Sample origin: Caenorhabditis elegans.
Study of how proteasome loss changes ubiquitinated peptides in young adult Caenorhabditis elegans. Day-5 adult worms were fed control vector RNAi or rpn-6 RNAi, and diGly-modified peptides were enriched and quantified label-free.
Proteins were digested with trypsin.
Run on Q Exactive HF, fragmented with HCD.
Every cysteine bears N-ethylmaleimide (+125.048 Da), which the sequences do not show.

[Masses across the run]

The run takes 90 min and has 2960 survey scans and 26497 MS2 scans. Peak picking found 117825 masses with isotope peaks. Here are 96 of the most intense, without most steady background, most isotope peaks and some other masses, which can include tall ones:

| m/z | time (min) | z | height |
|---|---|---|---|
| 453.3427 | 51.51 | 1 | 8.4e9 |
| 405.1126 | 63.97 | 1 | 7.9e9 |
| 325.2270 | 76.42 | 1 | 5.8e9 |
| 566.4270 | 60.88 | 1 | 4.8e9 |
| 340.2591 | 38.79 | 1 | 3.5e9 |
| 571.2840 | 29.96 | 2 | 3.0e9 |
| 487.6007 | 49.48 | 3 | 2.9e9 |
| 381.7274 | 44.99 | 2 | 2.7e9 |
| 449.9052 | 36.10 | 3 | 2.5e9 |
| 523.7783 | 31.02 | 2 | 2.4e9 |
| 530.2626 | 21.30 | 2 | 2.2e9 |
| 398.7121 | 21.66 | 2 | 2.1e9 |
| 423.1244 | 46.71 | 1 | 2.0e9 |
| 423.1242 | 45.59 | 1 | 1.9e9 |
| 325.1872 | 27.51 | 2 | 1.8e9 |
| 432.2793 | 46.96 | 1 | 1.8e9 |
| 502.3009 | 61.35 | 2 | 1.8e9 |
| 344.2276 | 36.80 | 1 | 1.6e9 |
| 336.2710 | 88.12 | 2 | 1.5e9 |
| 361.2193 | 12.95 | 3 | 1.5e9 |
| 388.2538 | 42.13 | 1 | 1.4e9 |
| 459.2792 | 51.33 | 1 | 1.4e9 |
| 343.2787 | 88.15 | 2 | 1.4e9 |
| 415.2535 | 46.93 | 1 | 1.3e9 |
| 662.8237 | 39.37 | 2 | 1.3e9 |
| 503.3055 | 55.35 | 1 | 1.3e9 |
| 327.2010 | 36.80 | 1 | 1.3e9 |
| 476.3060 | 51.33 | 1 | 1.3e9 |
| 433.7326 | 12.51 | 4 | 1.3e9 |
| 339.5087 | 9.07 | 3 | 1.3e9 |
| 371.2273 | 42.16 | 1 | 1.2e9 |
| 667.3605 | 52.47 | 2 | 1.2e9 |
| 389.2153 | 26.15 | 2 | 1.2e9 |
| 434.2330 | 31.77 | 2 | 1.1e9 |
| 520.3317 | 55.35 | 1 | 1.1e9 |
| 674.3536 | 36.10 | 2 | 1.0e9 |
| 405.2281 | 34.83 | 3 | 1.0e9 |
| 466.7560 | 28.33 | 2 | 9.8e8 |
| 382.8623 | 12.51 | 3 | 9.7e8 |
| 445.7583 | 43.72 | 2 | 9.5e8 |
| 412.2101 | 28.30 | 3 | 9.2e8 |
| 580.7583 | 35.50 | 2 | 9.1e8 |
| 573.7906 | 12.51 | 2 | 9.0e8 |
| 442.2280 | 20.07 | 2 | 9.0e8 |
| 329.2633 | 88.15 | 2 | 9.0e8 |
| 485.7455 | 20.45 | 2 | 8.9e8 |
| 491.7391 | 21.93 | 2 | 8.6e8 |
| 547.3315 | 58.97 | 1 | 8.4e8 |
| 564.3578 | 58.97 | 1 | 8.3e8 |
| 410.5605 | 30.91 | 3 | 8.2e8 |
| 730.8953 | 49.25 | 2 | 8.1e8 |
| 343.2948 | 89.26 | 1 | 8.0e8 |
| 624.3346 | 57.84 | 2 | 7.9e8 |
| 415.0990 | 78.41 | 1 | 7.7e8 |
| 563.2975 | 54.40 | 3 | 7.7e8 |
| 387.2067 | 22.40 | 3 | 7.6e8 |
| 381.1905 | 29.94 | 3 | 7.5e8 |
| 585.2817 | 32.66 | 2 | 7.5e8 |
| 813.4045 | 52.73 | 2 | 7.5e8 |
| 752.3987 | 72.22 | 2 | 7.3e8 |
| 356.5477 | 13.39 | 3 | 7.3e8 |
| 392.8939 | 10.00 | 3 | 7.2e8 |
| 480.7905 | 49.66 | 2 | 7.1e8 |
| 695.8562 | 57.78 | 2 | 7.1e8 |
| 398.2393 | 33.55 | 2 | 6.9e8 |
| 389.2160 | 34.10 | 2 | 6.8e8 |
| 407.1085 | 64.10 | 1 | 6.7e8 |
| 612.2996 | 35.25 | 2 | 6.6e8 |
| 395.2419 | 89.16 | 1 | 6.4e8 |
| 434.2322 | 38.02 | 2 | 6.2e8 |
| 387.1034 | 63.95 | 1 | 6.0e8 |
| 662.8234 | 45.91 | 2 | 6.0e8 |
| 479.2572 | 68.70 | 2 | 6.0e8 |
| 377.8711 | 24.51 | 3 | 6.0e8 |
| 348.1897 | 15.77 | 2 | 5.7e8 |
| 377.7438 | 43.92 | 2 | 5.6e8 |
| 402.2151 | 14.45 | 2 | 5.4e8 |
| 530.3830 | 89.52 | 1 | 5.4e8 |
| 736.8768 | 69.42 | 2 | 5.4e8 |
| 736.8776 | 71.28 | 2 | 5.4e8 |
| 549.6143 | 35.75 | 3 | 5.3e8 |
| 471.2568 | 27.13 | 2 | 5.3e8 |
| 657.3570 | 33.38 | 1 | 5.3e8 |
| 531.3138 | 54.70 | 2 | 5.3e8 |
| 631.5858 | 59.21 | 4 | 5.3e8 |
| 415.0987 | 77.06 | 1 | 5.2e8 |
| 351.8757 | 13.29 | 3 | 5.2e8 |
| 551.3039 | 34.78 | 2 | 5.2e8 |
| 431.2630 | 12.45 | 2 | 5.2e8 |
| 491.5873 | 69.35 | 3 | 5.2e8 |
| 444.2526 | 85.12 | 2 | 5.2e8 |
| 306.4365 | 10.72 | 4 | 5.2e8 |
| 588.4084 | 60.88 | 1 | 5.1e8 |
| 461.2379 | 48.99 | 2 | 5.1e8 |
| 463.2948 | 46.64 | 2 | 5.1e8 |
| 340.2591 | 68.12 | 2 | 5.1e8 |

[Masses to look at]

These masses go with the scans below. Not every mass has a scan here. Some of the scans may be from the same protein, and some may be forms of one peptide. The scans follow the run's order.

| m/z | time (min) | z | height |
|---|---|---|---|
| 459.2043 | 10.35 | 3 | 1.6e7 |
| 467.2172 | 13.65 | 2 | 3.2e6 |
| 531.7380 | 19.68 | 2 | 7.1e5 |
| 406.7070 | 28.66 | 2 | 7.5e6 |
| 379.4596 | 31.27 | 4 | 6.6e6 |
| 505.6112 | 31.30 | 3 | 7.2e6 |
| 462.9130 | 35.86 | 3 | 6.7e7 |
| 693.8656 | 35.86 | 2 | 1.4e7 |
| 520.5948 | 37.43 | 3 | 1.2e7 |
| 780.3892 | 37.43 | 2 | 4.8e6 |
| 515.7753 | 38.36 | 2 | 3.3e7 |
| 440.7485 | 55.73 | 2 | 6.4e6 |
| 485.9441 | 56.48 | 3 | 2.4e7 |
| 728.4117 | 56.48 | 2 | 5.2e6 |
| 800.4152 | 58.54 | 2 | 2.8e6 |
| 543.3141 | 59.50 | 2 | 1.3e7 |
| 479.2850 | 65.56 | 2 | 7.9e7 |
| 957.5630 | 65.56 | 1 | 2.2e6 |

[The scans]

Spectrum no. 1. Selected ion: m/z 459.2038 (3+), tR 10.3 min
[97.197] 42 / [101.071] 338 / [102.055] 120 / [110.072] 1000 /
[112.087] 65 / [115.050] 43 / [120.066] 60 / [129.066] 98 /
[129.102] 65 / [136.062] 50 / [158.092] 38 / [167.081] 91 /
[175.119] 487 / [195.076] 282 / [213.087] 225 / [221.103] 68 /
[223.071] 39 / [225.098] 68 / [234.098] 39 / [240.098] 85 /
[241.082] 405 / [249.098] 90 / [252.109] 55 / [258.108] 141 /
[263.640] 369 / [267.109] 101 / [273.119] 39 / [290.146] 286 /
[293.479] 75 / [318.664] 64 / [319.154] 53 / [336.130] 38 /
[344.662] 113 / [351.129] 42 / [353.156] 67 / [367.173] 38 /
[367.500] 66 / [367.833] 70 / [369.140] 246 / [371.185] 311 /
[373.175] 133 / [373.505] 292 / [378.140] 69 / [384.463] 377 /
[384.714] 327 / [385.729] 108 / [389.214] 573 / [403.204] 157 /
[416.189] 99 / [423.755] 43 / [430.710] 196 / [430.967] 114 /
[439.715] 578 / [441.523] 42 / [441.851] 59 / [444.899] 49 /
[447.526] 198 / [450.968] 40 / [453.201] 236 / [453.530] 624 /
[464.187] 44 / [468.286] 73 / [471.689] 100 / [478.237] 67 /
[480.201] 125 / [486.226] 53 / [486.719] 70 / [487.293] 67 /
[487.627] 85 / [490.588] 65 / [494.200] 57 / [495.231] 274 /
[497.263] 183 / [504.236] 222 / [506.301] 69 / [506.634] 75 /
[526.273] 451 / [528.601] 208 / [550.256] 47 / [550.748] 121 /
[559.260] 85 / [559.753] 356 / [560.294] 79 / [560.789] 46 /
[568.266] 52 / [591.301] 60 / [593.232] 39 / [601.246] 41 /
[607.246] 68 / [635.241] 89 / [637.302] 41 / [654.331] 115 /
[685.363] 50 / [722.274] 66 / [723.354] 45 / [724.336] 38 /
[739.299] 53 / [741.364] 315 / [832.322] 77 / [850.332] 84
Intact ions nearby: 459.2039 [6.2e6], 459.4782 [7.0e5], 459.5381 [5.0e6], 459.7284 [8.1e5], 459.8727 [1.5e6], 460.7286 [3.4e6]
Fragment assignments:
110.07: imm H
453.53: precursor-17^3
439.72: y7^2
389.21: y3
175.12: y1
526.27: y4
241.08: b2
263.64: y4^2
559.75: y9-17^2
101.07: imm Q
741.36: y6
371.19: y6^2
290.15: y2
495.23: y8-18^2
369.14: b3
453.20: precursor-18^3
213.09: a2
504.24: y8^2
430.71: y7-18^2
258.11: EQ internal
102.06: imm E
654.33: y5
267.11: EH internal
249.10: EH-18 internal
635.24: b5
559.26: y9-18^2
240.10: EQ-18 internal
850.33: b7
832.32: b7-18
225.10: HS internal
607.25: a5
353.16: HSQ internal
722.27: b6
112.09: imm R-17
318.66: y5-18^2
494.20: b8^2
319.15: y5-17^2
568.27: y9^2
723.35: y6-18
351.13: b3-18
637.30: y5-17
601.25: b10^2
223.07: b2-18
273.12: y2-17
158.09: y1-17
724.34: y6-17
First choice: (-17.03)-QEQEHSQHVDR
ID confidence: 0.99
Also possible: nothing close

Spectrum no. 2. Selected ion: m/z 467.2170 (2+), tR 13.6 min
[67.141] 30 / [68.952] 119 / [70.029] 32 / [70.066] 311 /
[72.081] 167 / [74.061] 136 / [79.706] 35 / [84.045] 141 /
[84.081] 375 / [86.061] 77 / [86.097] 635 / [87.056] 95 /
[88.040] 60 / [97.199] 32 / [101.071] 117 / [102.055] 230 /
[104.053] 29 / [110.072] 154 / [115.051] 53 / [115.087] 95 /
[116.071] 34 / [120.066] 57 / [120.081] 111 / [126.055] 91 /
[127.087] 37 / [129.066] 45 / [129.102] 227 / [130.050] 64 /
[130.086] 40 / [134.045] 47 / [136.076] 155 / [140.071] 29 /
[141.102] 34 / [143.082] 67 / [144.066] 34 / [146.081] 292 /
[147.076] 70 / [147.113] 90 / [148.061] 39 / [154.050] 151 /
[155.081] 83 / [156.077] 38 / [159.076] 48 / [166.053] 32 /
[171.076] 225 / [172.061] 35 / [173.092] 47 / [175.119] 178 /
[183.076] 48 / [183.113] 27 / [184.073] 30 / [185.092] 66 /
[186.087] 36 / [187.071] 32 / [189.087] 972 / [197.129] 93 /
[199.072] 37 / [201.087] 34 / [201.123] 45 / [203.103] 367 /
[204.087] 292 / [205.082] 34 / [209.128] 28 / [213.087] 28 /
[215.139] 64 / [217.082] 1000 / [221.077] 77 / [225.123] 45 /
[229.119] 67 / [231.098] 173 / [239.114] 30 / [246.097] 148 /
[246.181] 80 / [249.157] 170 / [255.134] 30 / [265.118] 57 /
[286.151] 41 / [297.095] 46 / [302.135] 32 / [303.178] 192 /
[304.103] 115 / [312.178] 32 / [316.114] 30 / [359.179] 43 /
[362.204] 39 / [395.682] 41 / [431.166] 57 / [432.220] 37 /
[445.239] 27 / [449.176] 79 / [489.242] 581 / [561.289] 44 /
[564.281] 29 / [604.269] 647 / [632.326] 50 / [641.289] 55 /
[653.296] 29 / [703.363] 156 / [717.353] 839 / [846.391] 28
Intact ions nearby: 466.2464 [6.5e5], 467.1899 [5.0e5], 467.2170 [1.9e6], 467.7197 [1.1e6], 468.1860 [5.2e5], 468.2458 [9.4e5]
Fragment assignments:
217.08: b2
189.09: a2
717.35: y6
604.27: y5
86.10: imm L/I
489.24: y4
102.06: imm E
303.18: y2
175.12: y1
84.05: imm E-18
101.07: imm Q
229.12: LD internal
88.04: imm D
159.08: GE-28 internal
201.12: LD-28 internal
359.18: y6^2
286.15: y2-17
432.22: y3
199.07: b2-18
187.07: GE internal
846.39: y7
First choice: SELDGEQR
ID confidence: 0.99
Also possible: nothing close

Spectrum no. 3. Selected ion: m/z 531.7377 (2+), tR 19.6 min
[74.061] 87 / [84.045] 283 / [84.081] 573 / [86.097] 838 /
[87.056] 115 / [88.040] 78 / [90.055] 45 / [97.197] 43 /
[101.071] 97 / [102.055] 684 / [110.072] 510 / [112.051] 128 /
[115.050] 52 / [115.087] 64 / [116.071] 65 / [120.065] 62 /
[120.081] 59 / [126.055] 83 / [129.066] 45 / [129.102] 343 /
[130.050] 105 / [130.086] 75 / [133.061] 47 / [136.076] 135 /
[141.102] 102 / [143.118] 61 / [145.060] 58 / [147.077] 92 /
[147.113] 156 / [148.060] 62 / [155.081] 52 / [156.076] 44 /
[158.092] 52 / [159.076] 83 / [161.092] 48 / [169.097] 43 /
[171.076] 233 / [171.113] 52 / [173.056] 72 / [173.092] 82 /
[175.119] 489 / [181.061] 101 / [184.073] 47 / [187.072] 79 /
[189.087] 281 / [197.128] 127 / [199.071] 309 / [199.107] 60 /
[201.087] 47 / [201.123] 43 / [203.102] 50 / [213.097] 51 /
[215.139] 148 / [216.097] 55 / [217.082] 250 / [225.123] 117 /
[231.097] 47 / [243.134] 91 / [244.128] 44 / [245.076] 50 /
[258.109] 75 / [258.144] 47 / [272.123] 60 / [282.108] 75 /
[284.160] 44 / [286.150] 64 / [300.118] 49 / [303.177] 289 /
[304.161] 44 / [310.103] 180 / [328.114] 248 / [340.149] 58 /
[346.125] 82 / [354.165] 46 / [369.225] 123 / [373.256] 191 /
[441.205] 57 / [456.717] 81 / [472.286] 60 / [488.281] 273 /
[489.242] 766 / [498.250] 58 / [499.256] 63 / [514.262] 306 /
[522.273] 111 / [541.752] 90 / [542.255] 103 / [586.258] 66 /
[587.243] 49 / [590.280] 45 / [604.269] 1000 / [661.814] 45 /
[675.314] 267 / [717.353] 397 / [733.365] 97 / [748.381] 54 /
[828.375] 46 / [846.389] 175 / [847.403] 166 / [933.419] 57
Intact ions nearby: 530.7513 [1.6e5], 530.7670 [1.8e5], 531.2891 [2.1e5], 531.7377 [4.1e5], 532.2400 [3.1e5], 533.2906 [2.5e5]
Relative to scan 2, this peptide measures about 129.04 Da heavier. Recurring here: scan 2's y1, y2, y4, y5, y6 and y7. Moved by the same mass: that scan's b2 to 346.13 (b3 here).
Fragment assignments:
604.27: y5
86.10: imm L/I
489.24: y4
102.06: a1
175.12: y1
717.35: y6
199.07: b2-18
303.18: y2
84.05: imm E-18
189.09: a2
217.08: b2
328.11: b3-18
846.39: y7
215.14: EL-28 internal
225.12: EL-18 internal
101.07: imm Q
243.13: EL internal
159.08: GE-28 internal
346.13: b3
187.07: GE internal
88.04: imm D
258.11: EQ internal
173.06: DG internal
586.26: y5-18
286.15: y2-17
145.06: DG-28 internal
933.42: y8
158.09: y1-17
587.24: y5-17
First choice: ESELDGEQR
ID confidence: 0.99
Also possible: nothing close

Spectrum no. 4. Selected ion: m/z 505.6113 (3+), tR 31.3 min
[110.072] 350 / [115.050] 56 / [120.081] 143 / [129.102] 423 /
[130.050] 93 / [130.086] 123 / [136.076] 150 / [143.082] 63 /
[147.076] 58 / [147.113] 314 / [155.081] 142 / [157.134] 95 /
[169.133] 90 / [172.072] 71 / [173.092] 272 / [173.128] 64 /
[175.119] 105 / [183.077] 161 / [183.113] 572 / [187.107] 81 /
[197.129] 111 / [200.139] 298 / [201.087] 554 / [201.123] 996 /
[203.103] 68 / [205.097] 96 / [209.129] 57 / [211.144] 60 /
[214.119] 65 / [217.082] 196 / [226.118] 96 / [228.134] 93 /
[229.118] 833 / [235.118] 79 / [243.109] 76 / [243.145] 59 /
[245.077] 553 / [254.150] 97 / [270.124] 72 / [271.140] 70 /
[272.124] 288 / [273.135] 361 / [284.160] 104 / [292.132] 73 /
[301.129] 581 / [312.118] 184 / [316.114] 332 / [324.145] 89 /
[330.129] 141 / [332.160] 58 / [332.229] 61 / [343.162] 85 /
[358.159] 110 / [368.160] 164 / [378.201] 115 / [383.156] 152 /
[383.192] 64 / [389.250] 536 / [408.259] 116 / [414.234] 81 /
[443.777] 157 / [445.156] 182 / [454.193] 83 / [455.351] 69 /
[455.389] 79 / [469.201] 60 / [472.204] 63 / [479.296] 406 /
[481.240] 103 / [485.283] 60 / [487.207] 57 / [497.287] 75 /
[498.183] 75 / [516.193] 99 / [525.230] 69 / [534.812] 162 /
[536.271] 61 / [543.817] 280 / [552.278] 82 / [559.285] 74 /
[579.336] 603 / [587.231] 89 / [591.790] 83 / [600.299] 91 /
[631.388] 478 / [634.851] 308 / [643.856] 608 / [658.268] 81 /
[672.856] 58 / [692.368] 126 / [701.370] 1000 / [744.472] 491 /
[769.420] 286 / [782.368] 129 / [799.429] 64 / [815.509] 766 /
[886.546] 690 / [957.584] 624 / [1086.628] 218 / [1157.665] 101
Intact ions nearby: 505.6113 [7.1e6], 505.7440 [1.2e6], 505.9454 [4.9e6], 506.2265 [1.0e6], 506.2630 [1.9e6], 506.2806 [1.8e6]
Fragment assignments:
701.37: y13^2
201.12: a2
229.12: b2
815.51: y7
886.55: y8
957.58: y9
643.86: y12^2
579.34: y11^2
201.09: EA internal
245.08: DE internal
389.25: y4
744.47: y6
631.39: y5
129.10: y1-18
479.30: y9^2
316.11: DEA internal
147.11: y1
634.85: y12-18^2
272.12: AEA internal
543.82: y10^2
173.09: EA-28 internal
1086.63: y10
217.08: DE-28 internal
312.12: EAE-18 internal
445.16: DEAE internal
534.81: y10-18^2
183.08: EA-18 internal
443.78: y8^2
330.13: EAE internal
692.37: y13-18^2
130.09: y1-17
408.26: y7^2
358.16: b3
1157.67: y11
343.16: AEAA internal
214.12: AAA internal
143.08: AA internal
332.23: y3
485.28: K(+114.04)GGK internal
243.15: GGK internal
115.05: GG internal
First choice: LDEAEAAALK(+114.04)GGKK
ID confidence: 0.95
Also possible: nothing close

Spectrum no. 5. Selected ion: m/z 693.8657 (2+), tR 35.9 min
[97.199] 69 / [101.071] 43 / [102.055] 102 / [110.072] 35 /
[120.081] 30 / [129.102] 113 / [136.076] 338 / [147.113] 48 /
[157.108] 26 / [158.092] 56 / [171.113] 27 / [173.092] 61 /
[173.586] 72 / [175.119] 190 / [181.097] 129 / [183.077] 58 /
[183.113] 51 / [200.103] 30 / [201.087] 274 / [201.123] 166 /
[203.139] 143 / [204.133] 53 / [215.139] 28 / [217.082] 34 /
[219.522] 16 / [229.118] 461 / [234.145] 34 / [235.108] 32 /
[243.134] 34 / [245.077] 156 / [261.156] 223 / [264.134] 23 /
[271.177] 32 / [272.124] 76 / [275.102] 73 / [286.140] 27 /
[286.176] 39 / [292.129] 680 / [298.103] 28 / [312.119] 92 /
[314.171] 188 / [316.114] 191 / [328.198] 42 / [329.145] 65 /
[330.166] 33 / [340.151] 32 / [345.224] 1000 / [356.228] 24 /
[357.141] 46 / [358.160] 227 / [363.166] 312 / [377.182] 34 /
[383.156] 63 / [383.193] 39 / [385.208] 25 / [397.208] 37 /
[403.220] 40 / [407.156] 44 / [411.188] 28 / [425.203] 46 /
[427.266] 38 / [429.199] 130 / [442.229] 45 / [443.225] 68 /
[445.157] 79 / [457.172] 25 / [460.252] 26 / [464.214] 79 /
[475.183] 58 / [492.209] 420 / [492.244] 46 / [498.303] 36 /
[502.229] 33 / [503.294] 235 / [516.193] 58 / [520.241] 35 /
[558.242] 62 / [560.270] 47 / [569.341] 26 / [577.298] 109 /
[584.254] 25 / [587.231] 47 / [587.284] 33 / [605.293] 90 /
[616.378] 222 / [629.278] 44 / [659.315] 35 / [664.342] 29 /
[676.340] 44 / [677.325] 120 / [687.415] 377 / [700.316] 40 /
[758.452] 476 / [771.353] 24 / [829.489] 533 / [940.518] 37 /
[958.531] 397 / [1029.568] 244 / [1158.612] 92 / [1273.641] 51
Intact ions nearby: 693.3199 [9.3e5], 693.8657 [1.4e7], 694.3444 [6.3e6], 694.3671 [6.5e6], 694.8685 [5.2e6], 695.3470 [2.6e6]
Compared with scan 4, this peptide measures about 128.10 Da lighter. The peaks in common include scan 4's b2, b3 and y1. Moved by the same mass: scan 4's y3 to 204.13 (y2 here), y4 to 261.16 (y3 here), y5 to 503.29 (y4 here), y6 to 616.38 (y5 here), y7 to 687.42 (y6 here).
Fragment assignments:
829.49: y8
758.45: y7
229.12: b2
958.53: y9
687.42: y6
1029.57: y10
503.29: y4
358.16: b3
261.16: y3
616.38: y5
316.11: DEA internal
201.12: a2
429.20: b4
129.10: y1-18
102.06: imm E
1158.61: y11
445.16: DEAE internal
272.12: AEA internal
558.24: b5
204.13: y2
1273.64: y12
147.11: y1
629.28: b6
700.32: b7
427.27: ALK(+114.04) internal
940.52: y9-18
498.30: AALK(+114.04) internal
330.17: a3
340.15: b3-18
298.10: DEA-18 internal
411.19: b4-18
771.35: b8
First choice: LDEAEAAALK(+114.04)GGK
ID confidence: 0.99
Also possible: nothing close

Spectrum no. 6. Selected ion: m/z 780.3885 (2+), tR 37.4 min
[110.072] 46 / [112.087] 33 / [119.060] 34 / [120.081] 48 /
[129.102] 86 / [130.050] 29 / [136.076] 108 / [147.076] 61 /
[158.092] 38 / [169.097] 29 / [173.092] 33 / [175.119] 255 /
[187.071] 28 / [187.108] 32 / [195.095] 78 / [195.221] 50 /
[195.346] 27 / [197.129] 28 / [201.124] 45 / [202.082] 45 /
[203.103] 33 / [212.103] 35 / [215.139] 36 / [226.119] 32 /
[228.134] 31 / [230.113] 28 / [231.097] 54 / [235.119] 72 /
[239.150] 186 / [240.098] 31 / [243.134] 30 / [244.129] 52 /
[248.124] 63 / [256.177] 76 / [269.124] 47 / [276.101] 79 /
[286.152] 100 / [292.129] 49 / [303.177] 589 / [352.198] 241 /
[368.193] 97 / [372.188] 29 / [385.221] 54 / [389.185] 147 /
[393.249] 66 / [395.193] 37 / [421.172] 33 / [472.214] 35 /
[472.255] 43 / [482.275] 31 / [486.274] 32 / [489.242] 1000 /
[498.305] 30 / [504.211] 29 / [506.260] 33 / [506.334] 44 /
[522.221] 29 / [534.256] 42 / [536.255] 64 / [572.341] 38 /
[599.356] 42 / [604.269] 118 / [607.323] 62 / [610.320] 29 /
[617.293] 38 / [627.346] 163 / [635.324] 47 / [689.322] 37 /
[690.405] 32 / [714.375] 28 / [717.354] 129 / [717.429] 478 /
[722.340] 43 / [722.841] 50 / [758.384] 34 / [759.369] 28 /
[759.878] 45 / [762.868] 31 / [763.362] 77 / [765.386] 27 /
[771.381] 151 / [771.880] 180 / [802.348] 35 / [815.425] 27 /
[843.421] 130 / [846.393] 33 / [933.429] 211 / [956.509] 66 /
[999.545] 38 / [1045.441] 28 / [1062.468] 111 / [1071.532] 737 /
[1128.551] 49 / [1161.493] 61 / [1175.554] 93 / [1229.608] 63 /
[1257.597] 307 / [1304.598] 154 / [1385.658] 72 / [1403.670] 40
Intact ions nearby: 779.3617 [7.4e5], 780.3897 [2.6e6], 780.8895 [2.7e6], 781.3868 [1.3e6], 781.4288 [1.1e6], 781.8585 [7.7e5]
Compared with scan 3, this peptide measures about 497.30 Da heavier. Shared peaks include that scan's y1, y2, y4, y5, y6, y7 and y8. Shifted by that mass: that scan's b2 to 714.38 (b6 here), b3 to 843.42 (b7 here).
Fragment assignments:
489.24: y4
1071.53: b9
303.18: y2
1257.60: b11
175.12: y1
933.43: y8
239.15: b2-17
771.88: precursor-17^2
627.35: b5
1304.60: y11
771.38: precursor-18^2
843.42: b7
717.35: y6
604.27: y5
1062.47: y9
286.15: y2-17
368.19: b3-17
1175.55: y10
256.18: b2
1385.66: b12
956.51: b8
1229.61: a11
385.22: b3
722.84: y12-17^2+i
1128.55: b10
722.34: y12-17^2
599.36: a5
158.09: y1-17
215.14: EL-28 internal
472.21: y4-17
112.09: imm R-17
846.39: y7
243.13: EL internal
498.31: b4
610.32: b5-17
714.38: b6
1045.44: y9-17
187.07: GE internal
815.43: a7
First choice: VRELESELDGEQR
ID confidence: 0.99
Also possible: nothing close

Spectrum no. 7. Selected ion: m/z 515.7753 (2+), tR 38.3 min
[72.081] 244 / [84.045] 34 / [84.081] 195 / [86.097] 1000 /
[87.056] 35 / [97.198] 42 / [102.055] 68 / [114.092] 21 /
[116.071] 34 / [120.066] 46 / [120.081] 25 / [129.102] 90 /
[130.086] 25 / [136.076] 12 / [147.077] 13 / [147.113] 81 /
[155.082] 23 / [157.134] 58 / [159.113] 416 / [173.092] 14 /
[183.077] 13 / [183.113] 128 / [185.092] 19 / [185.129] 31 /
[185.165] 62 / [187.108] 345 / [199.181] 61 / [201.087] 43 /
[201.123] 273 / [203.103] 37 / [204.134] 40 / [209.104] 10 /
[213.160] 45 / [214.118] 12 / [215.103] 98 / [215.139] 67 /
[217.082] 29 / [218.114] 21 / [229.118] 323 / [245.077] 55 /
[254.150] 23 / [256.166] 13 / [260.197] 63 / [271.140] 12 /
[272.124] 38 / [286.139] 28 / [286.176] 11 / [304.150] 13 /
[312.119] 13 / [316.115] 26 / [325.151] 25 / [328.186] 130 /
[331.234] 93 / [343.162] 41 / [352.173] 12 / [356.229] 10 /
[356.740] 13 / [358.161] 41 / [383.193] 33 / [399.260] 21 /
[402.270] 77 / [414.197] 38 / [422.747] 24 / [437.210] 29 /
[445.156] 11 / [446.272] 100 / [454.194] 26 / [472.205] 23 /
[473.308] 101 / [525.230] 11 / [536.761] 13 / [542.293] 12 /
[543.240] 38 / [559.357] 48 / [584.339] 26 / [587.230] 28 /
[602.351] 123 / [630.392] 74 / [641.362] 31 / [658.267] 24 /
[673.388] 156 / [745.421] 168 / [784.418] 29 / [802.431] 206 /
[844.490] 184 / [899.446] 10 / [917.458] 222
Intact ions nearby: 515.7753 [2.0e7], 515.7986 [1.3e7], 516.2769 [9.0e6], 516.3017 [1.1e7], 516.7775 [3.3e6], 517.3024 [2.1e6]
Against scan 5, this peptide measures about 356.18 Da lighter. Recurring here: that scan's b2, b3 and y1. Shifted by that mass: that scan's y5 to 260.20 (y2 here), y6 to 331.23 (y3 here), y7 to 402.27 (y4 here), y8 to 473.31 (y5 here), y9 to 602.35 (y6 here).
Fragment assignments:
86.10: imm L/I
229.12: b2
201.12: a2
917.46: y9
802.43: y8
84.08: imm K-17
673.39: y7
602.35: y6
473.31: y5
331.23: y3
129.10: y1-18
147.11: y1
402.27: y4
102.06: imm E
260.20: y2
157.13: AL-28 internal
245.08: DE internal
201.09: EA internal
343.16: AEAA internal
358.16: b3
272.12: AEA internal
84.05: imm E-18
185.13: AL internal
784.42: y8-18
217.08: DE-28 internal
584.34: y6-18
316.12: DEA internal
130.09: y1-17
173.09: EA-28 internal
183.08: EA-18 internal
256.17: AAL internal
214.12: AAA internal
445.16: DEAE internal
899.45: y9-18
First choice: LDEAEAAALK
ID confidence: 0.99
Also possible: nothing close

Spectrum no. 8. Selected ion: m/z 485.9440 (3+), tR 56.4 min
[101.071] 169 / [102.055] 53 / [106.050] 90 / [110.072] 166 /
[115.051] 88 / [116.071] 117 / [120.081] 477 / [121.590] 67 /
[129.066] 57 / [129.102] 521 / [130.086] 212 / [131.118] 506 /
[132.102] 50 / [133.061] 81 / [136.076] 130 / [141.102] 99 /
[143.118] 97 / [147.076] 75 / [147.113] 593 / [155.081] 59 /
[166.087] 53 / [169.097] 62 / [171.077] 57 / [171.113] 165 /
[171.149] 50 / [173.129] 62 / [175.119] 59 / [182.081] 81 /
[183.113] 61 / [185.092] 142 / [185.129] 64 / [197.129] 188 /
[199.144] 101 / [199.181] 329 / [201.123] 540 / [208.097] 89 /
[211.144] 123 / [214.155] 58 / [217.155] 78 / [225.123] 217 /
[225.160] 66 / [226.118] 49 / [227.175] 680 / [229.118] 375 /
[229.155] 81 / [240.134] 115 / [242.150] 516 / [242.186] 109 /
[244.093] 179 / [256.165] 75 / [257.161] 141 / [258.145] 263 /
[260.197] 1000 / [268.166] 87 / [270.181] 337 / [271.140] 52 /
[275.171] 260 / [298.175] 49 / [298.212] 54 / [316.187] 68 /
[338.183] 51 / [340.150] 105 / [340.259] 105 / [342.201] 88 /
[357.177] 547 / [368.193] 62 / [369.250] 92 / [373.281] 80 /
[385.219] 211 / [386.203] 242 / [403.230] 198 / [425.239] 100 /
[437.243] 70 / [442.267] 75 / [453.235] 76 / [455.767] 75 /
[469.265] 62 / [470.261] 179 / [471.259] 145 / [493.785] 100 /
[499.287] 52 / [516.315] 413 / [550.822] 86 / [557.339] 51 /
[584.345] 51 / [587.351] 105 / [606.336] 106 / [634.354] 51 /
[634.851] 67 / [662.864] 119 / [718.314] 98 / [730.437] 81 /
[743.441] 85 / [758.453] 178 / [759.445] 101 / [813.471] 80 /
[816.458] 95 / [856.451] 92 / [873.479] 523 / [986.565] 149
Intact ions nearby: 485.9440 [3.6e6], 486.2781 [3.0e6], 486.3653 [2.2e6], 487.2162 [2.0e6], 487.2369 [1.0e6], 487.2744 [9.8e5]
Fragment assignments:
147.11: y1
357.18: b3
873.48: y6
129.10: y1-18
242.15: b2
516.32: y4
258.15: y2-17
275.17: y2
386.20: y3-17
225.12: b2-17
130.09: y1-17
385.22: y3-18
403.23: y3
470.26: b4
758.45: y5
101.07: imm Q
986.57: y7
471.26: IDK(+114.04) internal
257.16: y2-18
662.86: y10-18^2
340.15: b3-17
493.79: y7^2
856.45: y6-17
342.20: DLI internal
453.24: b4-17
442.27: a4
437.24: y6^2
214.16: a2
499.29: y4-17
First choice: LQDLIDK(+114.04)LQQK
ID confidence: 0.99
Also possible: nothing close

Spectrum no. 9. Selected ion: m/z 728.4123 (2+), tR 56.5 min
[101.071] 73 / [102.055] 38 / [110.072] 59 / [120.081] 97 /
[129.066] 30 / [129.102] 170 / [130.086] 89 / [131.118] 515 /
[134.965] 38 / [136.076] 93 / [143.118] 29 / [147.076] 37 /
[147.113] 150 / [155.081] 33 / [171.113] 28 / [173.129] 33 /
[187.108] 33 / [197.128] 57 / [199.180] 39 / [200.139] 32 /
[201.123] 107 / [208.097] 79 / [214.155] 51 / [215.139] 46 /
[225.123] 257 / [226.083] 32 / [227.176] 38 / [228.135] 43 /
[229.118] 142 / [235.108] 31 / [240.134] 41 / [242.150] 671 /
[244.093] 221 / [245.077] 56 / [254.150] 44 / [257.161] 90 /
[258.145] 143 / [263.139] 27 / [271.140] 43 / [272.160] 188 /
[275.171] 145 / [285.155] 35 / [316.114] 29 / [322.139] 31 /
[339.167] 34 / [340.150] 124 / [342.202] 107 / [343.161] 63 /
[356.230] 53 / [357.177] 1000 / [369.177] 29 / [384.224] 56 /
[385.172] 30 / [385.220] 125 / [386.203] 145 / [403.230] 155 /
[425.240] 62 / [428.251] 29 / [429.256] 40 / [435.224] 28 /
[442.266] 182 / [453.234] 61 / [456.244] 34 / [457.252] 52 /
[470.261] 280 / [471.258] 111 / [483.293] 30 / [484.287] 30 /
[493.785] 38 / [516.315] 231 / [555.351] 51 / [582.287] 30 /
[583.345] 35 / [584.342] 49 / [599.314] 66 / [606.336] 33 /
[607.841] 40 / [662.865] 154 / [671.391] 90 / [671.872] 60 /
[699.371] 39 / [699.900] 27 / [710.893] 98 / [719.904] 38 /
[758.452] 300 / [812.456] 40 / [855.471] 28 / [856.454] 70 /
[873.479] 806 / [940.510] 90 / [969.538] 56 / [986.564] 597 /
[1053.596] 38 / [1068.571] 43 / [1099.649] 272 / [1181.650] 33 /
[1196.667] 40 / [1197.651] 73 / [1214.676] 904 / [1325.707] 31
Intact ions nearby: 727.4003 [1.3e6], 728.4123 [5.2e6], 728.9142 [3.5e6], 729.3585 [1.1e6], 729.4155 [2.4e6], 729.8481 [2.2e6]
Same neutral mass as scan 8, at another charge and at about the same time. Shared peaks include that scan's y1, y2, y3, y4, y5, y6, y7 and y7^2.
Fragment assignments:
357.18: b3
1214.68: y9
873.48: y6
242.15: b2
986.56: y7
758.45: y5
470.26: b4
1099.65: y8
225.12: b2-17
516.32: y4
244.09: QD internal
442.27: a4
129.10: y1-18
403.23: y3
662.87: y10-18^2
147.11: y1
275.17: y2
386.20: y3-17
258.15: y2-17
229.12: DL internal
385.22: y3-18
340.15: b3-17
471.26: IDK(+114.04) internal
201.12: DL-28 internal
342.20: DLI internal
940.51: b7
257.16: y2-18
130.09: y1-17
1197.65: y9-17
101.07: imm Q
856.45: y6-17
599.31: DK(+114.04)LQ internal
453.23: b4-17
671.87: y10^2
969.54: y7-17
356.23: K(+114.04)L internal
555.35: a5
214.16: a2
584.34: LIDK(+114.04) internal
607.84: y9^2
1196.67: y9-18
199.18: LI-28 internal
719.90: precursor-17^2
1053.60: b8
227.18: LI internal
493.79: y7^2
583.35: b5
339.17: b3-18
1181.65: b9
1325.71: y10-17
484.29: K(+114.04)LQ internal
855.47: y6-18
First choice: LQDLIDK(+114.04)LQQK
ID confidence: 0.99
Also possible: nothing close

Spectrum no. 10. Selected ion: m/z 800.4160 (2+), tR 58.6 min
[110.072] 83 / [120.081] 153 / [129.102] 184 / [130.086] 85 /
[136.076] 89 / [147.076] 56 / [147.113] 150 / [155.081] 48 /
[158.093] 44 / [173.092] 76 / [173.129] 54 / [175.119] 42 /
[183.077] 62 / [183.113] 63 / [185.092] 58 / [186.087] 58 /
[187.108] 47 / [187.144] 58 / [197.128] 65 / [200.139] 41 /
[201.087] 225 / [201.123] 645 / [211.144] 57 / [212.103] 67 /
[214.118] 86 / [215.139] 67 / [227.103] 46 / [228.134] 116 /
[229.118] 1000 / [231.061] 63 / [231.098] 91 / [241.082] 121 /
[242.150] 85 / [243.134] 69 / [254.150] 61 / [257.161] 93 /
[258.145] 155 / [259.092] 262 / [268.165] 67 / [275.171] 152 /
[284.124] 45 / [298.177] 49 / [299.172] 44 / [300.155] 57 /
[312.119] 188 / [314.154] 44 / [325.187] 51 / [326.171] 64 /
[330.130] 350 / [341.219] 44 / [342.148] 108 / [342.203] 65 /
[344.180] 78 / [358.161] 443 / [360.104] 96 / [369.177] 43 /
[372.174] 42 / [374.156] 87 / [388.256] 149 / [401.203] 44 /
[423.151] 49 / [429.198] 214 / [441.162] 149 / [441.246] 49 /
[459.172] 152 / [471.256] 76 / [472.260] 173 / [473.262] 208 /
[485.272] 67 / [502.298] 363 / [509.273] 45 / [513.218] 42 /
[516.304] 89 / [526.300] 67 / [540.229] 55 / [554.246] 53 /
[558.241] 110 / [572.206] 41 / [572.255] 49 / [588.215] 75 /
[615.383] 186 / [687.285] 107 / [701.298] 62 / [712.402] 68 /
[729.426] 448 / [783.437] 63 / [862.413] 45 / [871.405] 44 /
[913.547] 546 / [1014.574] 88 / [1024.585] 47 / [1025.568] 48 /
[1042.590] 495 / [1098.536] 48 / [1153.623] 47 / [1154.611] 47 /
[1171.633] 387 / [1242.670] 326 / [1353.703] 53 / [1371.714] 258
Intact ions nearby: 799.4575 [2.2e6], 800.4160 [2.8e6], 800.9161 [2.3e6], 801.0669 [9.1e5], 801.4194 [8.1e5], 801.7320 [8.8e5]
Fragment assignments:
229.12: b2
201.12: a2
913.55: y8
1042.59: y9
729.43: y6
358.16: b3
1171.63: y10
502.30: y4
330.13: EEA internal
1242.67: y11
259.09: EE internal
1371.71: y12
201.09: EA internal
429.20: b4
312.12: EEA-18 internal
615.38: y5
129.10: y1-18
258.15: y2-17
275.17: y2
459.17: EEAE internal
147.11: y1
388.26: y3
241.08: EE-18 internal
228.13: NL internal
558.24: b5
687.29: b6
257.16: y2-18
231.10: EE-28 internal
242.15: LQ internal
130.09: y1-17
173.09: EA-28 internal
243.13: EL internal
712.40: y6-17
485.27: y4-17
215.14: EL-28 internal
783.44: y7-17
183.08: EA-18 internal
186.09: AN internal
540.23: b5-18
1353.70: y12-18
1098.54: b10
1025.57: y9-17
1024.59: y9-18
1153.62: y10-18
1154.61: y10-17
158.09: AN-28 internal
871.41: b8
299.17: LAN internal
341.22: LNL internal
401.20: a4
372.17: EEL internal
200.14: NL-28 internal
First choice: VEEAEELANLNLQK
ID confidence: 0.99
Also possible: nothing close

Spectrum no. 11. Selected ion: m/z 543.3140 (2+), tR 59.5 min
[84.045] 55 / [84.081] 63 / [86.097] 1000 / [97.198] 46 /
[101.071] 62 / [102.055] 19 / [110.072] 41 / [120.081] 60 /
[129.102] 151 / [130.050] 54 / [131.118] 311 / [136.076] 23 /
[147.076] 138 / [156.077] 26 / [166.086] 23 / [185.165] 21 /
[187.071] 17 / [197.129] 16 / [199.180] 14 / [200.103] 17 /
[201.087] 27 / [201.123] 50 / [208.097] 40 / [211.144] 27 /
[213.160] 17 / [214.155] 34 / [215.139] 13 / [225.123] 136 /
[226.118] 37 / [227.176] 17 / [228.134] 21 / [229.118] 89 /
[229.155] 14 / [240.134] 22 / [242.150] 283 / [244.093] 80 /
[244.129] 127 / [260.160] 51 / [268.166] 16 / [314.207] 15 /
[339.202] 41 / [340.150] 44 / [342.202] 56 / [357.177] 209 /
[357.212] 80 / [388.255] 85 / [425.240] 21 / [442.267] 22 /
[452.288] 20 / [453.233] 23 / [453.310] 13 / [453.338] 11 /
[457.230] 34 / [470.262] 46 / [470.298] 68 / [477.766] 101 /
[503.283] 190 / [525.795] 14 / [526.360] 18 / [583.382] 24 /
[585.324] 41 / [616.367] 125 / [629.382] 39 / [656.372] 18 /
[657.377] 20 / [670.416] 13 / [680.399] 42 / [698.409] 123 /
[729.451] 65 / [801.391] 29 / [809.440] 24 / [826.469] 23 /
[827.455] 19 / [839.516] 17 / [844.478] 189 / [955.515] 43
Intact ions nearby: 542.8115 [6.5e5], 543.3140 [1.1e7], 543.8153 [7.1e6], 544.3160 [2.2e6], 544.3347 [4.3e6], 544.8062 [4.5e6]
Relative to scan 9, this peptide measures about 370.20 Da lighter. Shared peaks include that scan's b2, b3 and b4. Shifted by that mass: that scan's y5 to 388.26 (y3 here), y6 to 503.28 (y4 here), y7 to 616.37 (y5 here), y8 to 729.45 (y6 here), y9 to 844.48 (y7 here).
Fragment assignments:
86.10: imm L/I
242.15: b2
357.18: b3
503.28: y4
844.48: y7
147.08: y1
225.12: b2-17
244.13: DK internal
616.37: y5
477.77: y8-18^2
229.12: DL internal
388.26: y3
244.09: QD internal
357.21: IDK internal
470.30: LIDK internal
729.45: y6
84.08: imm K-17
101.07: imm Q
342.20: DLI internal
84.05: imm Q-17
130.05: y1-17
260.16: y2
201.12: DL-28 internal
470.26: b4
340.15: b3-17
955.52: y8-17
214.16: a2
457.23: DLID internal
809.44: b7-17
453.23: b4-17
826.47: b7
442.27: a4
827.46: y7-17
227.18: LI internal
199.18: LI-28 internal
First choice: LQDLIDKLQ
ID confidence: 0.99
Also possible: nothing close

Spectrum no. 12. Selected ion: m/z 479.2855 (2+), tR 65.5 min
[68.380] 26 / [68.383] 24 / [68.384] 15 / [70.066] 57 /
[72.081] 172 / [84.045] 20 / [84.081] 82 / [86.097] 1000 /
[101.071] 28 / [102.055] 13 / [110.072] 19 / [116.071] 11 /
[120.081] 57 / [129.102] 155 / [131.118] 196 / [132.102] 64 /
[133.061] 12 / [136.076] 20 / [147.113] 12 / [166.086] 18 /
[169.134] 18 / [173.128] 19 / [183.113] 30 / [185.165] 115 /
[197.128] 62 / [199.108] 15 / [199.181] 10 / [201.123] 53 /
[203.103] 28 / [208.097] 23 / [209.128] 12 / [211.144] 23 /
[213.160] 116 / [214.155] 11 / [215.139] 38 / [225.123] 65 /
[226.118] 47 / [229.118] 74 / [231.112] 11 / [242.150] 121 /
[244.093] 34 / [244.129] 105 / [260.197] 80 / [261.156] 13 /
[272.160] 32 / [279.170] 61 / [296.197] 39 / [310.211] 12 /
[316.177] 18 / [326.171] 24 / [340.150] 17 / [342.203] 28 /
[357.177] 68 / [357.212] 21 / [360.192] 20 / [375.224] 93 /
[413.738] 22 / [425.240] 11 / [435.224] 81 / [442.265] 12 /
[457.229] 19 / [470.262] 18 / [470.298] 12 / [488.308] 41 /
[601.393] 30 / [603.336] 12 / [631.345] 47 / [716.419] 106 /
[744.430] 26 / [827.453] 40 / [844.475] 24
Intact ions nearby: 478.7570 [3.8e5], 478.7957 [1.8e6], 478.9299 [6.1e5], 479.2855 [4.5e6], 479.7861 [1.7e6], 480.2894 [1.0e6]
Relative to scan 11, the neutral mass is about 128.06 Da lighter. Recurring here: that scan's b2, b3 and b4. Shifted by that mass: scan 11's y2 to 132.10 (y1 here), y3 to 260.20 (y2 here), y4 to 375.22 (y3 here), y5 to 488.31 (y4 here), y6 to 601.39 (y5 here).
Fragment assignments:
86.10: imm L/I
242.15: b2
716.42: y6
244.13: DK internal
375.22: y3
84.08: imm K-17
260.20: y2
229.12: DL internal
357.18: b3
225.12: b2-17
132.10: y1
201.12: DL-28 internal
488.31: y4
827.45: y7-17
244.09: QD internal
601.39: y5
342.20: DLI internal
101.07: imm Q
844.48: y7
413.74: b7^2
357.21: y3-18
84.05: imm Q-17
457.23: DLID internal
470.26: b4
340.15: b3-17
442.27: a4
470.30: y4-18
214.16: a2
First choice: LQDLIDKL
ID confidence: 0.99
Also possible: nothing close

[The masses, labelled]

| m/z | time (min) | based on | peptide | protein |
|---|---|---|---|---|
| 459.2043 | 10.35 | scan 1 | (-17.03)-QEQEHSQHVDR | unc-54 |
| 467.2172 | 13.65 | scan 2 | SELDGEQR | unc-54 |
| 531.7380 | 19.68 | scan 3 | ESELDGEQR | unc-54 |
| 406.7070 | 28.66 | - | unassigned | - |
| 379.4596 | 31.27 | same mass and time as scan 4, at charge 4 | LDEAEAAALK(+114.04)GGKK | unc-54 |
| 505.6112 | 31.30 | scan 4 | LDEAEAAALK(+114.04)GGKK | unc-54 |
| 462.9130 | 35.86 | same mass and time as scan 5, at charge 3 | LDEAEAAALK(+114.04)GGK | unc-54 |
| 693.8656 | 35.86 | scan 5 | LDEAEAAALK(+114.04)GGK | unc-54 |
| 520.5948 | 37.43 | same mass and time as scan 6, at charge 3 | VRELESELDGEQR | unc-54 |
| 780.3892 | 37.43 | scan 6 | VRELESELDGEQR | unc-54 |
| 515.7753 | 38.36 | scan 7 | LDEAEAAALK | unc-54 |
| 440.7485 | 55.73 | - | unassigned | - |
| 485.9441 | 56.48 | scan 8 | LQDLIDK(+114.04)LQQK | unc-54 |
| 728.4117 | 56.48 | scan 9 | LQDLIDK(+114.04)LQQK | unc-54 |
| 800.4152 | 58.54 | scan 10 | VEEAEELANLNLQK | unc-54 |
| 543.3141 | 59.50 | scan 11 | LQDLIDKLQ | unc-54 |
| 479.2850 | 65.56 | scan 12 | LQDLIDKL | unc-54 |
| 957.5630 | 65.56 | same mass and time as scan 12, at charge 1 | LQDLIDKL | unc-54 |

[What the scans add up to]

- Scans 1, 2, 3, 4, 5, 6, 7, 8, 9, 10, 11 and 12: 11 peptides of Myosin-4 (unc-54, P02566). These scans cover residues 1780-1790, 1806-1819, 1828-1840, 1873-1883 and 1891-1904 of its 1963 residues.